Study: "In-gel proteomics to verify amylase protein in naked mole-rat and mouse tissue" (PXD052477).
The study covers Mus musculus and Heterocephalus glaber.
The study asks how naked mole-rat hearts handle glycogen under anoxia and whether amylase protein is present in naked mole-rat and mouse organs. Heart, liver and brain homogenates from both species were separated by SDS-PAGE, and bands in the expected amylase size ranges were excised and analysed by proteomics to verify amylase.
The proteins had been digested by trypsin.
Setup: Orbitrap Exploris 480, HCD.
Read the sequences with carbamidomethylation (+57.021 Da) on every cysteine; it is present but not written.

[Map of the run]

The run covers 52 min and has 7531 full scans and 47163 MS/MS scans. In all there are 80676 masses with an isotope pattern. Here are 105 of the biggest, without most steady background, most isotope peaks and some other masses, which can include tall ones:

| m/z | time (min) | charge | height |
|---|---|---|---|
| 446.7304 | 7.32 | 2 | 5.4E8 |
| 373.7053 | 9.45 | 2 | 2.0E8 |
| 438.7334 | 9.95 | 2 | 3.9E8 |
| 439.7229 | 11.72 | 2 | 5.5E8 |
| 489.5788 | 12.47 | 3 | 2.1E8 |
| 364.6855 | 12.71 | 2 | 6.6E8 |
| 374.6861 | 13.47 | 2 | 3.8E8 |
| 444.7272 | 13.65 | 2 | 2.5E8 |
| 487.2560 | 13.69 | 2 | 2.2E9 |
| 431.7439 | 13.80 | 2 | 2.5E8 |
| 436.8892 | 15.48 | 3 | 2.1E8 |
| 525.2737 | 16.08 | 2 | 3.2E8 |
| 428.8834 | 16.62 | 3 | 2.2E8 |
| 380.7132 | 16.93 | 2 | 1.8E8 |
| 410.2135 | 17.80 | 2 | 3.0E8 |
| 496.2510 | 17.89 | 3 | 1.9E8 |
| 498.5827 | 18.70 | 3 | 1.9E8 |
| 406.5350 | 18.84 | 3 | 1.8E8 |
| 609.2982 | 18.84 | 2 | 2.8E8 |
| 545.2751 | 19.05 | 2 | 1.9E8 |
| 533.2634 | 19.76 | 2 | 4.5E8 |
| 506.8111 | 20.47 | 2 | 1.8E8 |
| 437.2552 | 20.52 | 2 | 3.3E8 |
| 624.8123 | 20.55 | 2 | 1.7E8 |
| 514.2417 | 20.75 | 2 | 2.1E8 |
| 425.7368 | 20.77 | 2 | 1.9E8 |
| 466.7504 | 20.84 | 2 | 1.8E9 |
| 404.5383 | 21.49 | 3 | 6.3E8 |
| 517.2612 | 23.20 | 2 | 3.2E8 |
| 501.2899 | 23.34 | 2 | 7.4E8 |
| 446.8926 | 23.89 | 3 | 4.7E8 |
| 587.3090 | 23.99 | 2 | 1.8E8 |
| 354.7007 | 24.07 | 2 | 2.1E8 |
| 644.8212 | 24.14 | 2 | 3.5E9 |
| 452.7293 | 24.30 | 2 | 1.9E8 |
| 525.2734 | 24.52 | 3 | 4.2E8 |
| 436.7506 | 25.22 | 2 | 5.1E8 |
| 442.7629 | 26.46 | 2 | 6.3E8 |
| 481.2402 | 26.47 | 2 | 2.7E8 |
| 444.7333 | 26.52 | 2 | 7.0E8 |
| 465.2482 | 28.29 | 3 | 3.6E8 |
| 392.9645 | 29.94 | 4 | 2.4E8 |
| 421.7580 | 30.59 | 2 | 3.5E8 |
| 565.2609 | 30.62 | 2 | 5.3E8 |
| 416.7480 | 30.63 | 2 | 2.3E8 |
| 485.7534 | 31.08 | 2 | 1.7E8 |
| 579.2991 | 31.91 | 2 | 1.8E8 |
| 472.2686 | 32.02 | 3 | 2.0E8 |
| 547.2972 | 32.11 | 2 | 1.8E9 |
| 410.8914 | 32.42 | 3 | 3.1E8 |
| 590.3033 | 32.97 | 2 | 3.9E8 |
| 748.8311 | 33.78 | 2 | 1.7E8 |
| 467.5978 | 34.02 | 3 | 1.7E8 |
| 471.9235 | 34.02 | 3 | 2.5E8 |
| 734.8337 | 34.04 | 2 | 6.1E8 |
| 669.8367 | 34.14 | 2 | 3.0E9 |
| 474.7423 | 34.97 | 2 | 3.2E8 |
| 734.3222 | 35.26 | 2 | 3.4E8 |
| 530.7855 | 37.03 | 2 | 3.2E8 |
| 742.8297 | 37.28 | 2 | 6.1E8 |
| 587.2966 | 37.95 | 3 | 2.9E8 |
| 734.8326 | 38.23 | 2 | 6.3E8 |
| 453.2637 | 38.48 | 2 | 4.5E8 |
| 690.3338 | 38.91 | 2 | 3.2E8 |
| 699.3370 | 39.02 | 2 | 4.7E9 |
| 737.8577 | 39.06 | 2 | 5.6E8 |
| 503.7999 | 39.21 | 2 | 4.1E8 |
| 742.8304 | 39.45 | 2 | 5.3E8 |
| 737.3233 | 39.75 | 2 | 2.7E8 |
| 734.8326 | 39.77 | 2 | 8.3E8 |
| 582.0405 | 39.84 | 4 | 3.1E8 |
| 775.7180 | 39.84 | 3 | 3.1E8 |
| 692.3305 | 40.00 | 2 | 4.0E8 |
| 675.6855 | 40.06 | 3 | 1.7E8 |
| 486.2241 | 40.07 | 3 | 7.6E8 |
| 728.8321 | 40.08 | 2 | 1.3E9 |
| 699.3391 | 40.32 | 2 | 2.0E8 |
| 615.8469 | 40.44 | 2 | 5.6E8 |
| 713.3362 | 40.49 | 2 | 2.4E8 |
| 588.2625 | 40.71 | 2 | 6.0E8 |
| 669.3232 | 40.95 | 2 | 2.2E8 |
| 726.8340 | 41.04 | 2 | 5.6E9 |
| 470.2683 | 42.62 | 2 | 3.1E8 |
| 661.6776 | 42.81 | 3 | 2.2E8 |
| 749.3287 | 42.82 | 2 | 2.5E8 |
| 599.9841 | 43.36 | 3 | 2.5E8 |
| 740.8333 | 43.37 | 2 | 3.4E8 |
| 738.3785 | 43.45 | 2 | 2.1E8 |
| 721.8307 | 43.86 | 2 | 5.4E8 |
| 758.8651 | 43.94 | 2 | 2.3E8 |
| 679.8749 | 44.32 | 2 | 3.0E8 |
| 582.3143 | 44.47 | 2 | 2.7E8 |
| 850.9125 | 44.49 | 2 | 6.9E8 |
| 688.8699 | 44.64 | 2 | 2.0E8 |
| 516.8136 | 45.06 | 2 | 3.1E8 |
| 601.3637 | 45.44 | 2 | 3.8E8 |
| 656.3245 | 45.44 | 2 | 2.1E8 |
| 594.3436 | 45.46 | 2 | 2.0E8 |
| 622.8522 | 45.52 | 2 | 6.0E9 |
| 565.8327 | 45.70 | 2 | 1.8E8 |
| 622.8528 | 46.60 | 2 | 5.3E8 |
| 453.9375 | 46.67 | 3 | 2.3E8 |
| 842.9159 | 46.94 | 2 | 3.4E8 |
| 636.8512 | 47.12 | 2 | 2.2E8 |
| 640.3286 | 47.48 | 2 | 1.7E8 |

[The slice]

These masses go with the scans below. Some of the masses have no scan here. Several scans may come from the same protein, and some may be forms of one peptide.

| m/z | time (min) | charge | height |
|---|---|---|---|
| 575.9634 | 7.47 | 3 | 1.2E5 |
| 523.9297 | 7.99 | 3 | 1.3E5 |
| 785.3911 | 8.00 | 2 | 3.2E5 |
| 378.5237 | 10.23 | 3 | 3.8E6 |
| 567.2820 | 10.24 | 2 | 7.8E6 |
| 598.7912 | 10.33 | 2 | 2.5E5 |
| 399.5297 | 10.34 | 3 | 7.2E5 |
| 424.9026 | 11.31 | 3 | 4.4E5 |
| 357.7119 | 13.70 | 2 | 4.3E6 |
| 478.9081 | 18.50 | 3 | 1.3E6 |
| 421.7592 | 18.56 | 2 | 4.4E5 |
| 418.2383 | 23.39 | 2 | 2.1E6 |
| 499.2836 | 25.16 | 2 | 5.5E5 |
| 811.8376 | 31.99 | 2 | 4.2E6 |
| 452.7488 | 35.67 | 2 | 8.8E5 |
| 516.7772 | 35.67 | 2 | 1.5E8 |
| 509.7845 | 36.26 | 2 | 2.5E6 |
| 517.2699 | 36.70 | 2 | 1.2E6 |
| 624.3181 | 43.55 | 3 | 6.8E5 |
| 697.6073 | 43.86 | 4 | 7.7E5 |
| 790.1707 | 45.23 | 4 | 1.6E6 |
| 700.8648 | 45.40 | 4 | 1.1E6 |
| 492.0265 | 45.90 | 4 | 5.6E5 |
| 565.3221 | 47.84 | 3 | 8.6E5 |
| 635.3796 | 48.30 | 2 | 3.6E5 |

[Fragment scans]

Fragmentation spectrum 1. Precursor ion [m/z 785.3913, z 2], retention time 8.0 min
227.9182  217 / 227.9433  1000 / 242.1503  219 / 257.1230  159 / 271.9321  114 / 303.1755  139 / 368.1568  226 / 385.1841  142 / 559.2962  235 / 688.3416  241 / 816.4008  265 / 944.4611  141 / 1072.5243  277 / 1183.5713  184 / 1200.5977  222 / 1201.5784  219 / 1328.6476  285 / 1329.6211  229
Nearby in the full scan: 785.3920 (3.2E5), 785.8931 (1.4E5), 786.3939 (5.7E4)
Peptide: LQQQQQQEQQQR, 0.99
From: tRNA (cytosine(34)-C(5))-methyltransferase (NSUN2, A0A0P6J3Q6, Heterocephalus glaber)
Matched peaks:
1328.6476 y(10)+
1072.5243 y(8)+
816.4008 y(6)+
688.3416 y(5)+
559.2962 y(4)+
1200.5977 y(9)+
242.1503 b(2)+
1183.5713 y(9)-NH3+
385.1841 internal-QQQ
944.4611 y(7)+
303.1755 y(2)+

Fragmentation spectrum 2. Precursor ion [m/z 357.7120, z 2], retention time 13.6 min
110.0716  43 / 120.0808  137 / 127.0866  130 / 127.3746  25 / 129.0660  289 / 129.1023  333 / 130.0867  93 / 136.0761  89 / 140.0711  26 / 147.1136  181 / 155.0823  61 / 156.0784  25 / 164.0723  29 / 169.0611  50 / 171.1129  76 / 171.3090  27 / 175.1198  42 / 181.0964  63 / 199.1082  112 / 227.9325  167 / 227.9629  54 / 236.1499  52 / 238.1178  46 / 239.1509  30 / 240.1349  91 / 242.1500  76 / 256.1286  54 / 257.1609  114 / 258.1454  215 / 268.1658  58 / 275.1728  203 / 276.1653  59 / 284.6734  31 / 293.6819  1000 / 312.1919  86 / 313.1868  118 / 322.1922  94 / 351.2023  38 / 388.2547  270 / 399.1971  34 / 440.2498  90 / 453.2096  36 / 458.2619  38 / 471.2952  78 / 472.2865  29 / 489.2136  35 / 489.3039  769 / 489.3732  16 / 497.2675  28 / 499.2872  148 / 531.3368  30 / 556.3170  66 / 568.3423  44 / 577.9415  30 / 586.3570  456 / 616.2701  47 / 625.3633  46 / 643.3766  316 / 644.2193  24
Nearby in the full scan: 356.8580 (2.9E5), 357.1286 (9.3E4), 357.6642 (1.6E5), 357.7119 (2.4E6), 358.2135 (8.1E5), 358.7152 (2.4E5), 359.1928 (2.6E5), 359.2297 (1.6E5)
Peptide: not identified

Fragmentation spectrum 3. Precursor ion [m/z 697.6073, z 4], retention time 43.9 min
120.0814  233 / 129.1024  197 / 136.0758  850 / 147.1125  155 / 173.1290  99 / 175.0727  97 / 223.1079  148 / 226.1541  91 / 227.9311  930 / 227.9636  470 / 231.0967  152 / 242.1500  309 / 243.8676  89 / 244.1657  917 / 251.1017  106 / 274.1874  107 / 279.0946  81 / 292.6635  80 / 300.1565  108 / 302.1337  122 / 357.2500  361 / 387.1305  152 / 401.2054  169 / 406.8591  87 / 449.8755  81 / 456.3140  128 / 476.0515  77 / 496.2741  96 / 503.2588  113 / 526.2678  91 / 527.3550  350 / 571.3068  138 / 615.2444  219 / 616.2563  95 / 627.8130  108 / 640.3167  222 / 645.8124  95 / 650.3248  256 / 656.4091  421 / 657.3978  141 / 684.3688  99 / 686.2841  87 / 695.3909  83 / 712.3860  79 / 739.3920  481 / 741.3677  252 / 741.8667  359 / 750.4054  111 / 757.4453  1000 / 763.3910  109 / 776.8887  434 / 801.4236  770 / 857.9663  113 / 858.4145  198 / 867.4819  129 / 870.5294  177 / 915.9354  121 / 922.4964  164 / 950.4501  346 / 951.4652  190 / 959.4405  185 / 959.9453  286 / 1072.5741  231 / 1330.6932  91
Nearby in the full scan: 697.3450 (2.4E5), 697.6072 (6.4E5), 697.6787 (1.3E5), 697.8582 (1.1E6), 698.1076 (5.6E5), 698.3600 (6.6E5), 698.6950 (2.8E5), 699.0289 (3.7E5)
Peptide: IQFHNVKPECLDAYN[Deamidated]SLTEAVLPK, 0.98
From: Protein NipSnap homolog 1 (Nipsnap1, O55125, Mus musculus)
Matched peaks:
757.4453 y(7)+
244.1657 y(2)+
136.0758 Y immonium
739.3920 b(6)+
776.8887 b(13)++
656.4091 y(6)+
357.2500 y(3)+
741.8667 b(12)++ 13C
527.3550 y(5)+
950.4501 b(16)-H2O++
242.1500 b(2)+
959.9453 b(16)++ 13C
741.3677 b(12)++
120.0814 F immonium
1072.5741 y(10)+
640.3167 b(5)+
615.2444 internal-PECLD
858.4145 b(14)++
129.1024 y(1)-H2O+
959.4405 b(16)++
870.5294 y(8)+
401.2054 internal-TEAV
147.1125 y(1)+
387.1305 internal-PEC
231.0967 internal-TE
867.4819 b(7)+
456.3140 y(4)+
302.1337 internal-TEA
915.9354 b(15)++
300.1565 internal-LDA
526.2678 b(4)+
226.1541 y(2)-H2O+
686.2841 internal-PECLDA

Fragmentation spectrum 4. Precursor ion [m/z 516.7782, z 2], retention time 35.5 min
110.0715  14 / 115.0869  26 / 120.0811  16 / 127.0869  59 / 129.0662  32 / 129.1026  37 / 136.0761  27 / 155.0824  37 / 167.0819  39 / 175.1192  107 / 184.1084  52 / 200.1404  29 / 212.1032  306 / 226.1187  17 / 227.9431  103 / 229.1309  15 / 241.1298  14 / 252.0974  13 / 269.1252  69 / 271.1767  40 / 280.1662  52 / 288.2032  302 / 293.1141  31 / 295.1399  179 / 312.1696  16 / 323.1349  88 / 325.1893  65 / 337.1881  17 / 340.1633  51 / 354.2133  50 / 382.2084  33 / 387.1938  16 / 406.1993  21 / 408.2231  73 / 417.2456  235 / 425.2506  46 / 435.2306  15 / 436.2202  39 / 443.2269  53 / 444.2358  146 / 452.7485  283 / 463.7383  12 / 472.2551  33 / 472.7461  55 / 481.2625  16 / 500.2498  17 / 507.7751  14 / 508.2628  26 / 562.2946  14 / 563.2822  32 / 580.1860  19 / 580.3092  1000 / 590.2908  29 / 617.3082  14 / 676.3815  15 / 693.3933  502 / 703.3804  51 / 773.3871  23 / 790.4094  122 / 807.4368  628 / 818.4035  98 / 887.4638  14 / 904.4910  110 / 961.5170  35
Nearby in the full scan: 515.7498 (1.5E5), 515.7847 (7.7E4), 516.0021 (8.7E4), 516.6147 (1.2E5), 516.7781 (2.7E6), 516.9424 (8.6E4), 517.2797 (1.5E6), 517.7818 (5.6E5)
Peptide: AGPNIYELR, 0.99
From: Protein NipSnap homolog 1 (Nipsnap1, O55125, Mus musculus)
Matched peaks:
580.3092 y(4)+
807.4368 y(6)+
693.3933 y(5)+
212.1032 internal-PN
288.2032 y(2)+
452.7485 y(7)++
417.2456 y(3)+
444.2358 y(7)-NH3++
790.4094 y(6)-NH3+
904.4910 y(7)+
175.1192 y(1)+
323.1349 b(4)-NH3+
269.1252 internal-GPN
325.1893 internal-PNI
127.0869 internal-GP-CO
472.7461 y(8)-NH3++
184.1084 internal-PN-CO
340.1633 b(4)+
271.1767 y(2)-NH3+
436.2202 b(5)-NH3+
155.0824 internal-GP
961.5170 y(8)+
472.2551 y(8)-H2O++
382.2084 internal-GPNI
129.0662 b(2)+
563.2822 y(4)-NH3+
293.1141 internal-YE
136.0761 Y immonium
508.2628 precursor-NH3++
406.1993 internal-IYE
226.1187 b(3)+
312.1696 a(4)+
481.2625 y(8)++
435.2306 b(5)-H2O+
507.7751 precursor-H2O++
562.2946 y(4)-H2O+
887.4638 y(7)-NH3+

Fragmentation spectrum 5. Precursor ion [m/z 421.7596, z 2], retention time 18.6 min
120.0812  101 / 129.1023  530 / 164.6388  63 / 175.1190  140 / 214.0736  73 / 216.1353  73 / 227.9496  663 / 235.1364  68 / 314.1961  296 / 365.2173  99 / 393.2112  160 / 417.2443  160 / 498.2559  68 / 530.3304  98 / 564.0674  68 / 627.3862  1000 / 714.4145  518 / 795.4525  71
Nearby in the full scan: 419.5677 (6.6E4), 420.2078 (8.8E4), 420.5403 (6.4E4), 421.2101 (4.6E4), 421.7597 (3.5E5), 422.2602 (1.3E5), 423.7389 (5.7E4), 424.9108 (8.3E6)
Peptide: KSPLLER, 0.95
From: tRNA (cytosine(34)-C(5))-methyltransferase (NSUN2, A0A0P6J3Q6, Heterocephalus glaber)
Matched peaks:
627.3862 y(5)+
714.4145 y(6)+
314.1961 y(5)++
417.2443 y(3)+
175.1190 y(1)+
530.3304 y(4)+
216.1353 b(2)+

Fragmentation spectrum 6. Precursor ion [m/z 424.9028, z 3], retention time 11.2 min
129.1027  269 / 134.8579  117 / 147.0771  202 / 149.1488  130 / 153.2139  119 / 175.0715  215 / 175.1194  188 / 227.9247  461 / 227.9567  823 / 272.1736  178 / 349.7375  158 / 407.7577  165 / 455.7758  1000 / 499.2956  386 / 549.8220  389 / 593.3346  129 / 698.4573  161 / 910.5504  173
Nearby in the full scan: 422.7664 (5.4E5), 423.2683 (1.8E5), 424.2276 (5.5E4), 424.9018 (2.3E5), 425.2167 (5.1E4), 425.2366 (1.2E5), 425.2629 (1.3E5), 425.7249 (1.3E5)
Peptide: SSTSPDGKKLPR, 0.99
From: Elongation factor 2 (Eef2, G5BZB8, Heterocephalus glaber)
Matched peaks:
455.7758 y(8)++
549.8220 y(10)++
499.2956 y(9)++
175.0715 b(2)+
147.0771 a(2)+
175.1194 y(1)+
272.1736 y(2)+
910.5504 y(8)+
349.7375 y(6)++
593.3346 y(11)++

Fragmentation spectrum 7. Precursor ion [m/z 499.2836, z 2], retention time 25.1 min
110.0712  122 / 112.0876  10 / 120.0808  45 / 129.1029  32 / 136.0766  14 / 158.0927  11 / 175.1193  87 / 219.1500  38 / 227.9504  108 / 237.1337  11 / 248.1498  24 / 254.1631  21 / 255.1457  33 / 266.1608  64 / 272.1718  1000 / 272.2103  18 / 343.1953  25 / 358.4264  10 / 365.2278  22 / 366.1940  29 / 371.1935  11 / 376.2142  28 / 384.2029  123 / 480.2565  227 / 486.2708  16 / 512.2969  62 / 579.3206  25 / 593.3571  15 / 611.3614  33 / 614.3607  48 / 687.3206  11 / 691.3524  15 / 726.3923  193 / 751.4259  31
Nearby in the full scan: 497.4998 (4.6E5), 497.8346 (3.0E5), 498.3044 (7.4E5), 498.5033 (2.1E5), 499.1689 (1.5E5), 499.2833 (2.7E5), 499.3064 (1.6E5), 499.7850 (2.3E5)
Peptide: FVHKVDPR, 0.99
From: Protein NipSnap homolog 1 (Nipsnap1, O55125, Mus musculus)
Matched peaks:
272.1718 y(2)+
480.2565 internal-HKVD
726.3923 b(6)+
384.2029 b(3)+
110.0712 H immonium
175.1193 y(1)+
266.1608 internal-HK
512.2969 b(4)+
614.3607 y(5)+
120.0808 F immonium
219.1500 a(2)+
255.1457 y(2)-NH3+
611.3614 b(5)+
751.4259 y(6)+
366.1940 b(3)-H2O+
376.2142 y(6)++
343.1953 internal-KVD
365.2278 internal-VHK
254.1631 y(2)-H2O+
486.2708 y(4)+
593.3571 b(5)-H2O+
158.0927 y(1)-NH3+
237.1337 internal-VH
112.0876 R-NH3 immonium

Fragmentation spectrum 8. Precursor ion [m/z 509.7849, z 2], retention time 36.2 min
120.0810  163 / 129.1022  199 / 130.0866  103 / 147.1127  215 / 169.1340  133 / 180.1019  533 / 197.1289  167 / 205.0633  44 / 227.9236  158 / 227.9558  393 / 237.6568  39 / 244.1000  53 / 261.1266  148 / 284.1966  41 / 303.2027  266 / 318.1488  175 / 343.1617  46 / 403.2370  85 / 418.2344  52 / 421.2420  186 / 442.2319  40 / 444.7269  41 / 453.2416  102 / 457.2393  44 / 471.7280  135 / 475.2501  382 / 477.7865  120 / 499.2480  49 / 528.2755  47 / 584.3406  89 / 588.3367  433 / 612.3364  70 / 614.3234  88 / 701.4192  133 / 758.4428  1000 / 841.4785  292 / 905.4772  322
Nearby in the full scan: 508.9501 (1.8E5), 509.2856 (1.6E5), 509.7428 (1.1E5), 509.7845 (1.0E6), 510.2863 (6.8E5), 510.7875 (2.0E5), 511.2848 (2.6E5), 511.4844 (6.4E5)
Peptide: IM[Oxidation]GLLGDGVK, 0.99
From: Amine oxidase (MAOA, A0A0P6JY02, Heterocephalus glaber)
Matched peaks:
758.4428 y(8)+
588.3367 y(6)+
475.2501 y(5)+
905.4772 y(9)+
841.4785 y(9)-CH4SO+
303.2027 y(3)+
147.1127 y(1)+
129.1022 y(1)-H2O+
421.2420 y(9)-CH4SO++
318.1488 b(3)+
197.1289 b(2)-CH4SO+
261.1266 b(2)+
701.4192 y(7)+
477.7865 precursor-CH4SO++
130.0866 y(1)-NH3+
453.2416 y(9)++
418.2344 y(4)+
343.1617 internal-LGDG
457.2393 y(5)-H2O+
205.0633 internal-M[Oxidation]G
444.7269 y(9)-NH3++
284.1966 internal-GLL

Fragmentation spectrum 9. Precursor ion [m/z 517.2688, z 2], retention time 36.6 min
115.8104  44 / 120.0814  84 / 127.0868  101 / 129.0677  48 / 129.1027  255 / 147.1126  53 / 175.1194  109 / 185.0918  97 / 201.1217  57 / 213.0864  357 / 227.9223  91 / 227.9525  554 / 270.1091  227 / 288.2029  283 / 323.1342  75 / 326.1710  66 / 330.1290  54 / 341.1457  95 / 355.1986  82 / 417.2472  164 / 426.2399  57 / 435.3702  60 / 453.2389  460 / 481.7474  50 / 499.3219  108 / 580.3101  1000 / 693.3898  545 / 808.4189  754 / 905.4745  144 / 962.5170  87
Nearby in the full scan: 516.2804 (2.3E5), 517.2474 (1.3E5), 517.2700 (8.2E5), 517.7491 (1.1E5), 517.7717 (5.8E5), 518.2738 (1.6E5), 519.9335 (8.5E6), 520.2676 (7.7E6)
Against scan 4, this peptide measures about 0.98 Da heavier. Recurring here: that scan's b(2)+, y(1)+, y(2)+, y(3)+, y(4)+ and y(5)+. Shifted by that mass, divided by the ion's charge: that scan's b(4)+ to 341.1457, y(6)+ to 808.4189, y(7)+ to 905.4745, y(7)++ to 453.2389, y(8)++ to 481.7474.
Peptide: AGPN[Deamidated]IYELR, 0.99
From: Protein NipSnap homolog 1 (Nipsnap1, O55125, Mus musculus)
Matched peaks:
580.3101 y(4)+
808.4189 y(6)+
693.3898 y(5)+
453.2389 y(7)++
213.0864 internal-PN[Deamidated]
288.2029 y(2)+
270.1091 internal-GPN[Deamidated]
417.2472 y(3)+
905.4745 y(7)+
175.1194 y(1)+
185.0918 internal-PN[Deamidated]-CO
341.1457 b(4)+
323.1342 b(4)-H2O+
326.1710 internal-PN[Deamidated]I
481.7474 y(8)++
129.0677 b(2)+

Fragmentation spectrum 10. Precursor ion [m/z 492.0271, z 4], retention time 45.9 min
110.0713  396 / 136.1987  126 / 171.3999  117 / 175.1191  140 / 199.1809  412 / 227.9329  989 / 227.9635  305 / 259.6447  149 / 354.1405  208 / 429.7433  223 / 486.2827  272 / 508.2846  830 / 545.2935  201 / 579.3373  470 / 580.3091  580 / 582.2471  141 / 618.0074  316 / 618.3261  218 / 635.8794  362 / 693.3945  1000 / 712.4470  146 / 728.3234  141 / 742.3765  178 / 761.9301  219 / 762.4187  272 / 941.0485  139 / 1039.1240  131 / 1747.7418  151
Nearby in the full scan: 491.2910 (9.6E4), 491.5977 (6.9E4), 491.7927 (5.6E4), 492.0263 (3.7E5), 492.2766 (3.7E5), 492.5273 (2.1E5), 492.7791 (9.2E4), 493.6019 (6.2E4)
Peptide: LLSEHDLSVLVLEARDR, 0.98
From: Amine oxidase (MAOA, A0A0P6JY02, Heterocephalus glaber)
Matched peaks:
693.3945 y(12)++
508.2846 y(13)+++
580.3091 b(5)+
579.3373 y(10)++
199.1809 a(2)+
110.0713 H immonium
635.8794 y(11)++
618.0074 y(16)+++
486.2827 y(8)++
429.7433 y(7)++
761.9301 y(13)++
354.1405 internal-SEH
545.2935 b(10)-H2O++
742.3765 y(6)-NH3+
175.1191 y(1)+

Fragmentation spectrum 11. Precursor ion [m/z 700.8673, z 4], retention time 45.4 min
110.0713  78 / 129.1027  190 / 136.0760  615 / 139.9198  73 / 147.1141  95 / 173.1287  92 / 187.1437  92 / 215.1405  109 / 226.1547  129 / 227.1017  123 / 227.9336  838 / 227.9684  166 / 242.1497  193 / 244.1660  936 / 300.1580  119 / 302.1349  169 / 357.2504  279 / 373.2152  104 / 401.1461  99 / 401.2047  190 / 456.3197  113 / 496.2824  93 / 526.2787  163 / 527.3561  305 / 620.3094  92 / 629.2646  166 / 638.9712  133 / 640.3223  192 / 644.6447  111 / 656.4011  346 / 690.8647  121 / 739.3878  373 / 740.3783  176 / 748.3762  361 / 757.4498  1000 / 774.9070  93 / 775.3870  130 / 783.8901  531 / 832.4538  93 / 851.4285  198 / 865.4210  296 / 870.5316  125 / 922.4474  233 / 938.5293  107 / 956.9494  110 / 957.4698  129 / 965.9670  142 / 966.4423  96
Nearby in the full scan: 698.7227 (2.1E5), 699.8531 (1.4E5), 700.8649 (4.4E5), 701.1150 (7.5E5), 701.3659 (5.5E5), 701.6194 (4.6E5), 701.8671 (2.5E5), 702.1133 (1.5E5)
Peptide: IQFHNVKPE[Methyl]CLDAYNSLTEAVLPK, 0.45; or IQFHNVK[Methyl]PECLDAYNSLTEAVLPK, 0.35; or IQFHNVKPECLD[Methyl]AYNSLTEAVLPK, 0.10
The doubt is over which residue is modified.
From: Protein NipSnap homolog 1 (Nipsnap1, O55125, Mus musculus)
Matched peaks for the first candidate:
757.4498 y(7)+
244.1660 y(2)+
136.0760 Y immonium
783.8901 b(13)++
739.3878 b(6)+
748.3762 b(12)++
656.4011 y(6)+
527.3561 y(5)+
865.4210 b(14)++
357.2504 y(3)+
922.4474 b(15)++
242.1497 b(2)+
640.3223 b(5)+
401.2047 internal-TEAV
129.1027 y(1)-H2O+
302.1349 internal-TEA
629.2646 internal-PE[Methyl]CLD
526.2787 b(4)+
965.9670 b(16)++
775.3870 b(13)-NH3++
226.1547 y(2)-H2O+
870.5316 y(8)+
690.8647 b(11)++
300.1580 internal-LDA
456.3197 y(4)+
956.9494 b(16)-H2O++
215.1405 internal-LT
147.1141 y(1)+
187.1437 internal-LT-CO
110.0713 H immonium

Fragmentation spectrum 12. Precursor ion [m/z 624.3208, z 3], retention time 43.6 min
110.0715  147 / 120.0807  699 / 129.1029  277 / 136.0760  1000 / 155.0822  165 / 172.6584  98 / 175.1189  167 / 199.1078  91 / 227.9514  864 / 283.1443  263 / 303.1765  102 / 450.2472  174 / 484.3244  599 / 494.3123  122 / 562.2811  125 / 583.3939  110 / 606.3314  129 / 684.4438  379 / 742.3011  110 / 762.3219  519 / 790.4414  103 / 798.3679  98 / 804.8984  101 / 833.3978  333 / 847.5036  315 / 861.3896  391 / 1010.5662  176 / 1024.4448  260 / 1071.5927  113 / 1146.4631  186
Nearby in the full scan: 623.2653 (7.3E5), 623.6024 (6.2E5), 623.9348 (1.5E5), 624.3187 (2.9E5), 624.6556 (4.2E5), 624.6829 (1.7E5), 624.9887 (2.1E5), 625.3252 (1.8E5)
Peptide: RGW[Trp->Kynurenin]DENVYYTVPLVR, 0.80
From: Protein NipSnap homolog 1 (Nipsnap1, O55125, Mus musculus), if the peptide is right
Matched peaks:
136.0760 Y immonium
484.3244 y(4)+
762.3219 b(6)+
861.3896 b(7)+
684.4438 y(6)+
847.5036 y(7)+
1024.4448 b(8)+
1010.5662 y(8)+
175.1189 y(1)+
583.3939 y(5)+

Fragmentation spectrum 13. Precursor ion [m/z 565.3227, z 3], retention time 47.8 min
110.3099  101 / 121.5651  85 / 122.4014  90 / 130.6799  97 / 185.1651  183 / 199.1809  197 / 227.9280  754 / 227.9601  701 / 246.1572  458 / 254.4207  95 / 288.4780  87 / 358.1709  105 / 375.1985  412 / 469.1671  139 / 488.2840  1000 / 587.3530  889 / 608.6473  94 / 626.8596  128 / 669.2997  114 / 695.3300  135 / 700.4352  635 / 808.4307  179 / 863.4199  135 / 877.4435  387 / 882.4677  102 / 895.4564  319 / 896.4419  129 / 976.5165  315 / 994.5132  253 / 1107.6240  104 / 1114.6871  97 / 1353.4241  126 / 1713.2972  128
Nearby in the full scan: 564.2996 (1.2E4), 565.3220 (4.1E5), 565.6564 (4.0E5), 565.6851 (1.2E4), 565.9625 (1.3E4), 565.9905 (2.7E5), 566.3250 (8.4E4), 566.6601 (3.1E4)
Peptide: LLSEHDLSVLVLEAR, 0.99
From: Amine oxidase (MAOA, A0A0P6JY02, Heterocephalus glaber)
Matched peaks:
488.2840 y(4)+
587.3530 y(5)+
700.4352 y(6)+
246.1572 y(2)+
375.1985 y(3)+
877.4435 b(8)-H2O+
895.4564 b(8)+
976.5165 b(9)-H2O+
994.5132 b(9)+
199.1809 a(2)+
808.4307 b(7)+
469.1671 internal-SEHD
695.3300 b(6)+
358.1709 y(3)-NH3+
1107.6240 b(10)+

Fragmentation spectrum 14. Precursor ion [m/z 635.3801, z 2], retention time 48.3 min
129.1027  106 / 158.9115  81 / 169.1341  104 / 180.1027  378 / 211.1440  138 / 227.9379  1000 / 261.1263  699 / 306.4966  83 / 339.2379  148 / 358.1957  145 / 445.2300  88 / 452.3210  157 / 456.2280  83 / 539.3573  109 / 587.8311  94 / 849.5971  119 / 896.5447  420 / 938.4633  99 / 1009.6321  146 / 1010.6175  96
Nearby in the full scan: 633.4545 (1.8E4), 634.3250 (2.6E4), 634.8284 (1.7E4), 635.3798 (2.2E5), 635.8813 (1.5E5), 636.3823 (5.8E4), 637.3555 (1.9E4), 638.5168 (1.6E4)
Peptide: IM[Oxidation]IPLKISPLQ[Deamidated], 0.80
From: Protein NipSnap homolog 1 (Nipsnap1, O55125, Mus musculus), if the peptide is right
Matched peaks:
261.1263 b(2)+
896.5447 y(8)+
452.3210 internal-IPLK
339.2379 internal-PLK
1009.6321 y(9)+
358.1957 y(3)+
539.3573 internal-PLKIS
445.2300 y(4)+

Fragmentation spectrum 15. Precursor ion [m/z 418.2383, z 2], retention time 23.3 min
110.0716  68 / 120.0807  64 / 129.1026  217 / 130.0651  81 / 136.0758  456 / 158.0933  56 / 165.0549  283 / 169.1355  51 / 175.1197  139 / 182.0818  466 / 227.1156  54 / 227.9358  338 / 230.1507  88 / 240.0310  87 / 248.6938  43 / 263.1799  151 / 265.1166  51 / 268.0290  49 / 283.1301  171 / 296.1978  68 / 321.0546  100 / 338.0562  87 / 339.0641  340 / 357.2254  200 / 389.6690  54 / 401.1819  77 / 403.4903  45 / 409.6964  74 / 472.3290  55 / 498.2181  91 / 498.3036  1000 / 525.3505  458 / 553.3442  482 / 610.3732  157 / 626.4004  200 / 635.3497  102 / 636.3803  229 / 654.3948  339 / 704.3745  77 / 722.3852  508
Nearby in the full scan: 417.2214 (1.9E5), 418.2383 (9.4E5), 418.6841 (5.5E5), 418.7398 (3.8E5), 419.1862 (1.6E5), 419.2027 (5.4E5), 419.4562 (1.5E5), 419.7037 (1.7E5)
Peptide: LSRPVTY, 0.98
From: Amine oxidase (MAOA, A0A0P6JY02, Heterocephalus glaber)
Matched peaks:
722.3852 y(6)+
553.3442 b(5)+
182.0818 y(1)+
525.3505 a(5)+
136.0758 Y immonium
654.3948 b(6)+
636.3803 b(6)-H2O+
357.2254 b(3)+
626.4004 a(6)+
283.1301 y(2)+
635.3497 y(5)+
704.3745 y(6)-H2O+
265.1166 y(2)-H2O+

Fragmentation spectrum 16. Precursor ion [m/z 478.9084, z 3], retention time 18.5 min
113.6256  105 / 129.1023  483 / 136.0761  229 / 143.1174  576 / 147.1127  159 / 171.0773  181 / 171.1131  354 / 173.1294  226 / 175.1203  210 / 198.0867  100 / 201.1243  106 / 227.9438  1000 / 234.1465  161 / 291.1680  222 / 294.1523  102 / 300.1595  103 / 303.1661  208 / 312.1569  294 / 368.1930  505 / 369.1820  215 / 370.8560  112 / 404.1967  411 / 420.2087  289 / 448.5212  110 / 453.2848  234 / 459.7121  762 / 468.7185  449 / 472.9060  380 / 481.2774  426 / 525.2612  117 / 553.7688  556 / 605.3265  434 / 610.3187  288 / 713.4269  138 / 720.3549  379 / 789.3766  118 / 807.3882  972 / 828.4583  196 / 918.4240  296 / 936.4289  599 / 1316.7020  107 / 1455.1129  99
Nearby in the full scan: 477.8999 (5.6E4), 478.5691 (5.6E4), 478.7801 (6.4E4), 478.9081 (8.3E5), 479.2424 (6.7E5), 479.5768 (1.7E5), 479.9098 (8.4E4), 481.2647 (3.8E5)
Peptide: QSLGIESDGKEGSK, 0.99
From: Phosphatidylcholine transfer protein (Pctp, A0AAX6PW13, Heterocephalus glaber)
Matched peaks:
807.3882 y(8)+
459.7121 y(9)-H2O++
936.4289 y(9)+
143.1174 internal-LG-CO
553.7688 y(11)++
368.1930 b(4)-H2O+
129.1023 y(1)-H2O+
468.7185 y(9)++
605.3265 y(6)+
481.2774 b(5)-H2O+
404.1967 y(8)++
472.9060 precursor-H2O+++
720.3549 y(7)+
171.1131 internal-LG
918.4240 y(9)-H2O+
312.1569 b(3)-NH3+
420.2087 y(4)+
610.3187 y(12)++
173.1294 internal-SL-CO
291.1680 y(3)+
369.1820 b(4)-NH3+
303.1661 y(6)++
234.1465 y(2)+
147.1127 y(1)+
789.3766 y(8)-H2O+
525.2612 y(10)++
201.1243 internal-SL
198.0867 b(2)-H2O+

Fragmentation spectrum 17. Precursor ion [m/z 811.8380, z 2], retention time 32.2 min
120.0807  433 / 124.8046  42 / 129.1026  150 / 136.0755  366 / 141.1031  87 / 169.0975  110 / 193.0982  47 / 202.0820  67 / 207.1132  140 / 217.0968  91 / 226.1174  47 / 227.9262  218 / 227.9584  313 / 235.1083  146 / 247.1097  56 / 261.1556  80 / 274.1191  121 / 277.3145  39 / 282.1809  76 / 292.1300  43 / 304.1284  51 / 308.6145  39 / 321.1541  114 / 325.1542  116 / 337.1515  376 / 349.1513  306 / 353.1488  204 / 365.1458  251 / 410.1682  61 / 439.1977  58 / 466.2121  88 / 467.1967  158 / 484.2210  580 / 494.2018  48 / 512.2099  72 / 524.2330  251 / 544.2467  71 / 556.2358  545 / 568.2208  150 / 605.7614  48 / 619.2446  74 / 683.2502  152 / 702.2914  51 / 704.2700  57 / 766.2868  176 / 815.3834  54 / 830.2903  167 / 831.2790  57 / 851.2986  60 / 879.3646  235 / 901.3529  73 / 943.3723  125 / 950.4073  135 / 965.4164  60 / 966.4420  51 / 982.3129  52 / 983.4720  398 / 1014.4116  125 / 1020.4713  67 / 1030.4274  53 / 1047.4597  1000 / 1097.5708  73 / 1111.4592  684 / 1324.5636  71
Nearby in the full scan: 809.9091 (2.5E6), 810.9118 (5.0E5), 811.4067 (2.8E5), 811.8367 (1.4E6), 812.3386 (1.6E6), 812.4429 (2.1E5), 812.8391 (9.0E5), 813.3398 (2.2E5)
Peptide: FSGGYPALM[Oxidation]DCM[Oxidation]NK, 0.99
From: Protein NipSnap homolog 1 (Nipsnap1, O55125, Mus musculus)
Matched peaks:
1047.4597 y(9)-CH4SO+
1111.4592 y(9)+
484.2210 a(5)+
556.2358 y(9)++
120.0807 F immonium
136.0755 Y immonium
349.1513 b(4)+
365.1458 internal-SGGY
524.2330 y(9)-CH4SO++
766.2868 y(6)-CH4SO+
830.2903 y(6)+
683.2502 y(5)+
129.1026 y(1)-H2O+
568.2208 y(4)+
235.1083 b(2)+
207.1132 a(2)+
950.4073 y(8)-CH4SO+
1014.4116 y(8)+
943.3723 y(7)+
274.1191 b(3)-H2O+
321.1541 a(4)+
217.0968 b(2)-H2O+
261.1556 y(2)+
282.1809 internal-PAL
512.2099 b(5)+
544.2467 internal-PALM[Oxidation]D
1324.5636 y(12)-CH4SO+
202.0820 internal-SGG
494.2018 b(5)-H2O+
292.1300 b(3)+

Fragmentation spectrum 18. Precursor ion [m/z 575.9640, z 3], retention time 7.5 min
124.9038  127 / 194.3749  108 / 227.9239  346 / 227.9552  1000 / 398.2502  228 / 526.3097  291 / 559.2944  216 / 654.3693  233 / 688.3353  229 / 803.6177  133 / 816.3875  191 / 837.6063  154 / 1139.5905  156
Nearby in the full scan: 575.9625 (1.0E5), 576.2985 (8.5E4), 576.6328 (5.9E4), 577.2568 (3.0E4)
Relative to scan 1, this peptide measures about 156.10 Da heavier. Shared peaks include scan 1's y(4)+, y(5)+ and y(6)+. Shifted by that mass: scan 1's b(2)+ to 398.2502 (b(3)+ here).
Peptide: RLQQQQQQEQQQR, 0.99
From: tRNA (cytosine(34)-C(5))-methyltransferase (NSUN2, A0A0P6J3Q6, Heterocephalus glaber)
Matched peaks:
526.3097 b(4)+
654.3693 b(5)+
688.3353 y(5)+
398.2502 b(3)+
559.2944 y(4)+
816.3875 y(6)+

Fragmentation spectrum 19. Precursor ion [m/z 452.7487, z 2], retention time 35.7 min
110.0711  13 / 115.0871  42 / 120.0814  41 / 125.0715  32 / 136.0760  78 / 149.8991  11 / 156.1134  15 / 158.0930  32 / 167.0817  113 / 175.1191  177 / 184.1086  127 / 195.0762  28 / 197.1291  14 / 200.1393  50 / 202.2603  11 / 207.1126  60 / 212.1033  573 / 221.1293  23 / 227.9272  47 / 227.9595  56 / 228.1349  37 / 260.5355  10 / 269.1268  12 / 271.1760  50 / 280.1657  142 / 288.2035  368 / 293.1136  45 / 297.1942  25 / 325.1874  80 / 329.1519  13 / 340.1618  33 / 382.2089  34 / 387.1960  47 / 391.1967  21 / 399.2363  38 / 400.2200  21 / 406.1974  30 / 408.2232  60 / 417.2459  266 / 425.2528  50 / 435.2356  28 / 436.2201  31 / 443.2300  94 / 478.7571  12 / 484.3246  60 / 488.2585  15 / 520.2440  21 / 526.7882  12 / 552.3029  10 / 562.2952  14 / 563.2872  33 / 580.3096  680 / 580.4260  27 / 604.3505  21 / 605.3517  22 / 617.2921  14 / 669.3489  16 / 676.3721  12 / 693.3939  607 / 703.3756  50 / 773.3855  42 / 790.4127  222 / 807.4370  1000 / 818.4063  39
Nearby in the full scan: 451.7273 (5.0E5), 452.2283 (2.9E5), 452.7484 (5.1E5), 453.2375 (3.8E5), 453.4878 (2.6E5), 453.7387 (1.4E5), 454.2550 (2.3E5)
Against scan 4, the neutral mass is about 128.06 Da lighter. The two peak together, so the shorter may have broken off the longer in the ion source. Shared peaks include scan 4's y(1)+, y(2)+, y(3)+, y(4)+, y(5)+ and y(6)+. Shifted by that mass: scan 4's b(4)+ to 212.1033 (b(2)+ here).
Peptide: PNIYELR, 0.99
From: Protein NipSnap homolog 1 (Nipsnap1, O55125, Mus musculus) (or a close relative)
Matched peaks:
807.4370 y(6)+
580.3096 y(4)+
693.3939 y(5)+
212.1033 b(2)+
288.2035 y(2)+
417.2459 y(3)+
790.4127 y(6)-NH3+
175.1191 y(1)+
184.1086 a(2)+
325.1874 b(3)+
136.0760 Y immonium
200.1393 internal-NI-CO
271.1760 y(2)-NH3+
293.1136 internal-YE
399.2363 y(3)-H2O+
228.1349 internal-NI
563.2872 y(4)-NH3+
158.0930 y(1)-NH3+
406.1974 internal-IYE
195.0762 b(2)-NH3+
297.1942 a(3)+
520.2440 internal-NIYE
391.1967 internal-NIY
400.2200 y(3)-NH3+
562.2952 y(4)-H2O+
617.2921 b(5)+
676.3721 y(5)-NH3+

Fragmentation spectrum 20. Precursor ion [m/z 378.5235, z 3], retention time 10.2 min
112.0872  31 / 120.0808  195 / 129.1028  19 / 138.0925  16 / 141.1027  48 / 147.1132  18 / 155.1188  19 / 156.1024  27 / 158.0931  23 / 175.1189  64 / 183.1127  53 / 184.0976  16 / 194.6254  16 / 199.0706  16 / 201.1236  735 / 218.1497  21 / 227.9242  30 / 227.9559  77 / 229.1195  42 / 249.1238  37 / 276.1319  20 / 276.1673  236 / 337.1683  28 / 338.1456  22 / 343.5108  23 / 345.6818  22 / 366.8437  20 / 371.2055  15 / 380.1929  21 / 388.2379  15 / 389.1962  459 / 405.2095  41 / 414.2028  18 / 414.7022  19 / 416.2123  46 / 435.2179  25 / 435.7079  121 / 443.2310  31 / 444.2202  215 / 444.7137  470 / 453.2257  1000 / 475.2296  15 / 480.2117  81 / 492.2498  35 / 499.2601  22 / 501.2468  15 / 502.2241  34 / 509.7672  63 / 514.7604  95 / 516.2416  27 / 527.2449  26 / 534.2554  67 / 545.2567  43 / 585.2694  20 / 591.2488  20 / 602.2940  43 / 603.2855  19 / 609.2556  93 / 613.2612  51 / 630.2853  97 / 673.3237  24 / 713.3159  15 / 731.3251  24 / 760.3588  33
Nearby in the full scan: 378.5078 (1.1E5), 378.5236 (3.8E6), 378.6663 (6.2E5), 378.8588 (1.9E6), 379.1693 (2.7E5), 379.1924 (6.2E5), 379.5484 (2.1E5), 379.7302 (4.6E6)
Peptide: DLQSREETR, 0.99
From: Protein NipSnap homolog 1 (Nipsnap1, O55125, Mus musculus)
Matched peaks:
453.2257 y(7)++
201.1236 a(2)+
444.7137 y(7)-NH3++
389.1962 y(6)++
276.1673 y(2)+
444.2202 y(7)-H2O++
534.2554 y(4)+
175.1189 y(1)+
509.7672 y(8)++
229.1195 b(2)+
405.2095 y(3)+
502.2241 internal-SREE
760.3588 y(6)-NH3+
112.0872 R-NH3 immonium
337.1683 y(5)-NH3++
516.2416 y(4)-H2O+
673.3237 y(5)-NH3+
158.0931 y(1)-NH3+
345.6818 y(5)++
380.1929 y(6)-H2O++

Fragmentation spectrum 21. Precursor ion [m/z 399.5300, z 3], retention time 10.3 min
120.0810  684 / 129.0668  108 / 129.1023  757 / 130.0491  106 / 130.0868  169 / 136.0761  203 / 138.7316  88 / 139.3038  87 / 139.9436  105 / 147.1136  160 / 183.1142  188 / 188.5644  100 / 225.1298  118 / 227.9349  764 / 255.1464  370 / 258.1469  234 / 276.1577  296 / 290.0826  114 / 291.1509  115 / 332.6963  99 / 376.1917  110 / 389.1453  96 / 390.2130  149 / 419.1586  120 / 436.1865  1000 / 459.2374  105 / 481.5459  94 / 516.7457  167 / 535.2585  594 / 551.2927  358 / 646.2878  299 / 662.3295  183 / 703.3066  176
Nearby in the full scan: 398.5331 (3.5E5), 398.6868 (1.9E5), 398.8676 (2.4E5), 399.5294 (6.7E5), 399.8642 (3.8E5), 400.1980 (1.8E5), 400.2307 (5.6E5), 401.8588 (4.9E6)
Peptide: FKGGSGQVCEK, 0.95
From: Amine oxidase (MAOA, A0A0P6JY02, Heterocephalus glaber)
Matched peaks:
436.1865 y(3)+
129.1023 y(1)-H2O+
120.0810 F immonium
535.2585 y(4)+
646.2878 y(5)-NH3+
276.1577 y(2)+
258.1469 y(2)-H2O+
662.3295 b(7)+
703.3066 y(6)-NH3+
130.0868 y(1)-NH3+
516.7457 y(10)-NH3++
147.1136 y(1)+
390.2130 b(4)+
419.1586 y(3)-NH3+
290.0826 internal-CE
459.2374 b(5)-H2O+

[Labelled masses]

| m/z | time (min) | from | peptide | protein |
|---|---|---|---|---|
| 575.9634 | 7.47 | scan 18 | RLQQQQQQEQQQR | NSUN2 |
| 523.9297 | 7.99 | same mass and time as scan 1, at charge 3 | LQQQQQQEQQQR | NSUN2 |
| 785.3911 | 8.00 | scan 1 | LQQQQQQEQQQR | NSUN2 |
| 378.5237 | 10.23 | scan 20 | DLQSREETR | Nipsnap1 |
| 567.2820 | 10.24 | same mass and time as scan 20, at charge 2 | DLQSREETR | Nipsnap1 |
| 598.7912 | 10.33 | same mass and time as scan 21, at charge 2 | FKGGSGQVCEK | MAOA |
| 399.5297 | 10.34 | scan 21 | FKGGSGQVCEK | MAOA |
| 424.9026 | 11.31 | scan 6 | SSTSPDGKKLPR | Eef2 |
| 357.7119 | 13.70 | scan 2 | unknown | - |
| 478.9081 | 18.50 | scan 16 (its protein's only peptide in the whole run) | QSLGIESDGKEGSK | Pctp (rests on one peptide) |
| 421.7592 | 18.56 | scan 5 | KSPLLER | NSUN2 |
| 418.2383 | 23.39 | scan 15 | LSRPVTY | MAOA |
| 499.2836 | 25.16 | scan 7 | FVHKVDPR | Nipsnap1 |
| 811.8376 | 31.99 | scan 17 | FSGGYPALM[Oxidation]DCM[Oxidation]NK | Nipsnap1 |
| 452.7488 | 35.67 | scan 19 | PNIYELR | Nipsnap1 (or a close relative) |
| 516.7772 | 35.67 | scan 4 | AGPNIYELR | Nipsnap1 |
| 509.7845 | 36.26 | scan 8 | IM[Oxidation]GLLGDGVK | MAOA |
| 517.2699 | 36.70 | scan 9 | AGPN[Deamidated]IYELR | Nipsnap1 |
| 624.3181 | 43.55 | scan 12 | RGW[Trp->Kynurenin]DENVYYTVPLVR (uncertain) | Nipsnap1, if the peptide is right |
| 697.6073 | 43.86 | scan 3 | IQFHNVKPECLDAYN[Deamidated]SLTEAVLPK | Nipsnap1 |
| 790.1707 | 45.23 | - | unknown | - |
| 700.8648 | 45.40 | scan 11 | IQFHNVKPE[Methyl]CLDAYNSLTEAVLPK (site uncertain) | Nipsnap1 |
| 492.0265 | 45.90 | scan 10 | LLSEHDLSVLVLEARDR | MAOA |
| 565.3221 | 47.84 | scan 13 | LLSEHDLSVLVLEAR | MAOA |
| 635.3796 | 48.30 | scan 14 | IM[Oxidation]IPLKISPLQ[Deamidated] (uncertain) | Nipsnap1, if the peptide is right |

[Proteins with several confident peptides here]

- Scans 1, 5 and 18: 3 peptides of tRNA (cytosine(34)-C(5))-methyltransferase (NSUN2, A0A0P6J3Q6, Heterocephalus glaber). These scans cover residues 9-21 and 146-152 of its 765 residues.
- Scans 3, 4, 7, 9, 11, 17, 19 and 20: 6 peptides of Protein NipSnap homolog 1 (Nipsnap1, O55125, Mus musculus). These scans cover residues 48-55, 74-97, 128-141, 180-188 and 239-247 of its 284 residues. 1 of the peptides could also come from a close relative. Scans 12 and 14 may belong here too.
- Scans 8, 10, 13, 15 and 21: 5 peptides of Amine oxidase (MAOA, A0A0P6JY02, Heterocephalus glaber). These scans cover residues 31-47 and 219-246 of its 527 residues.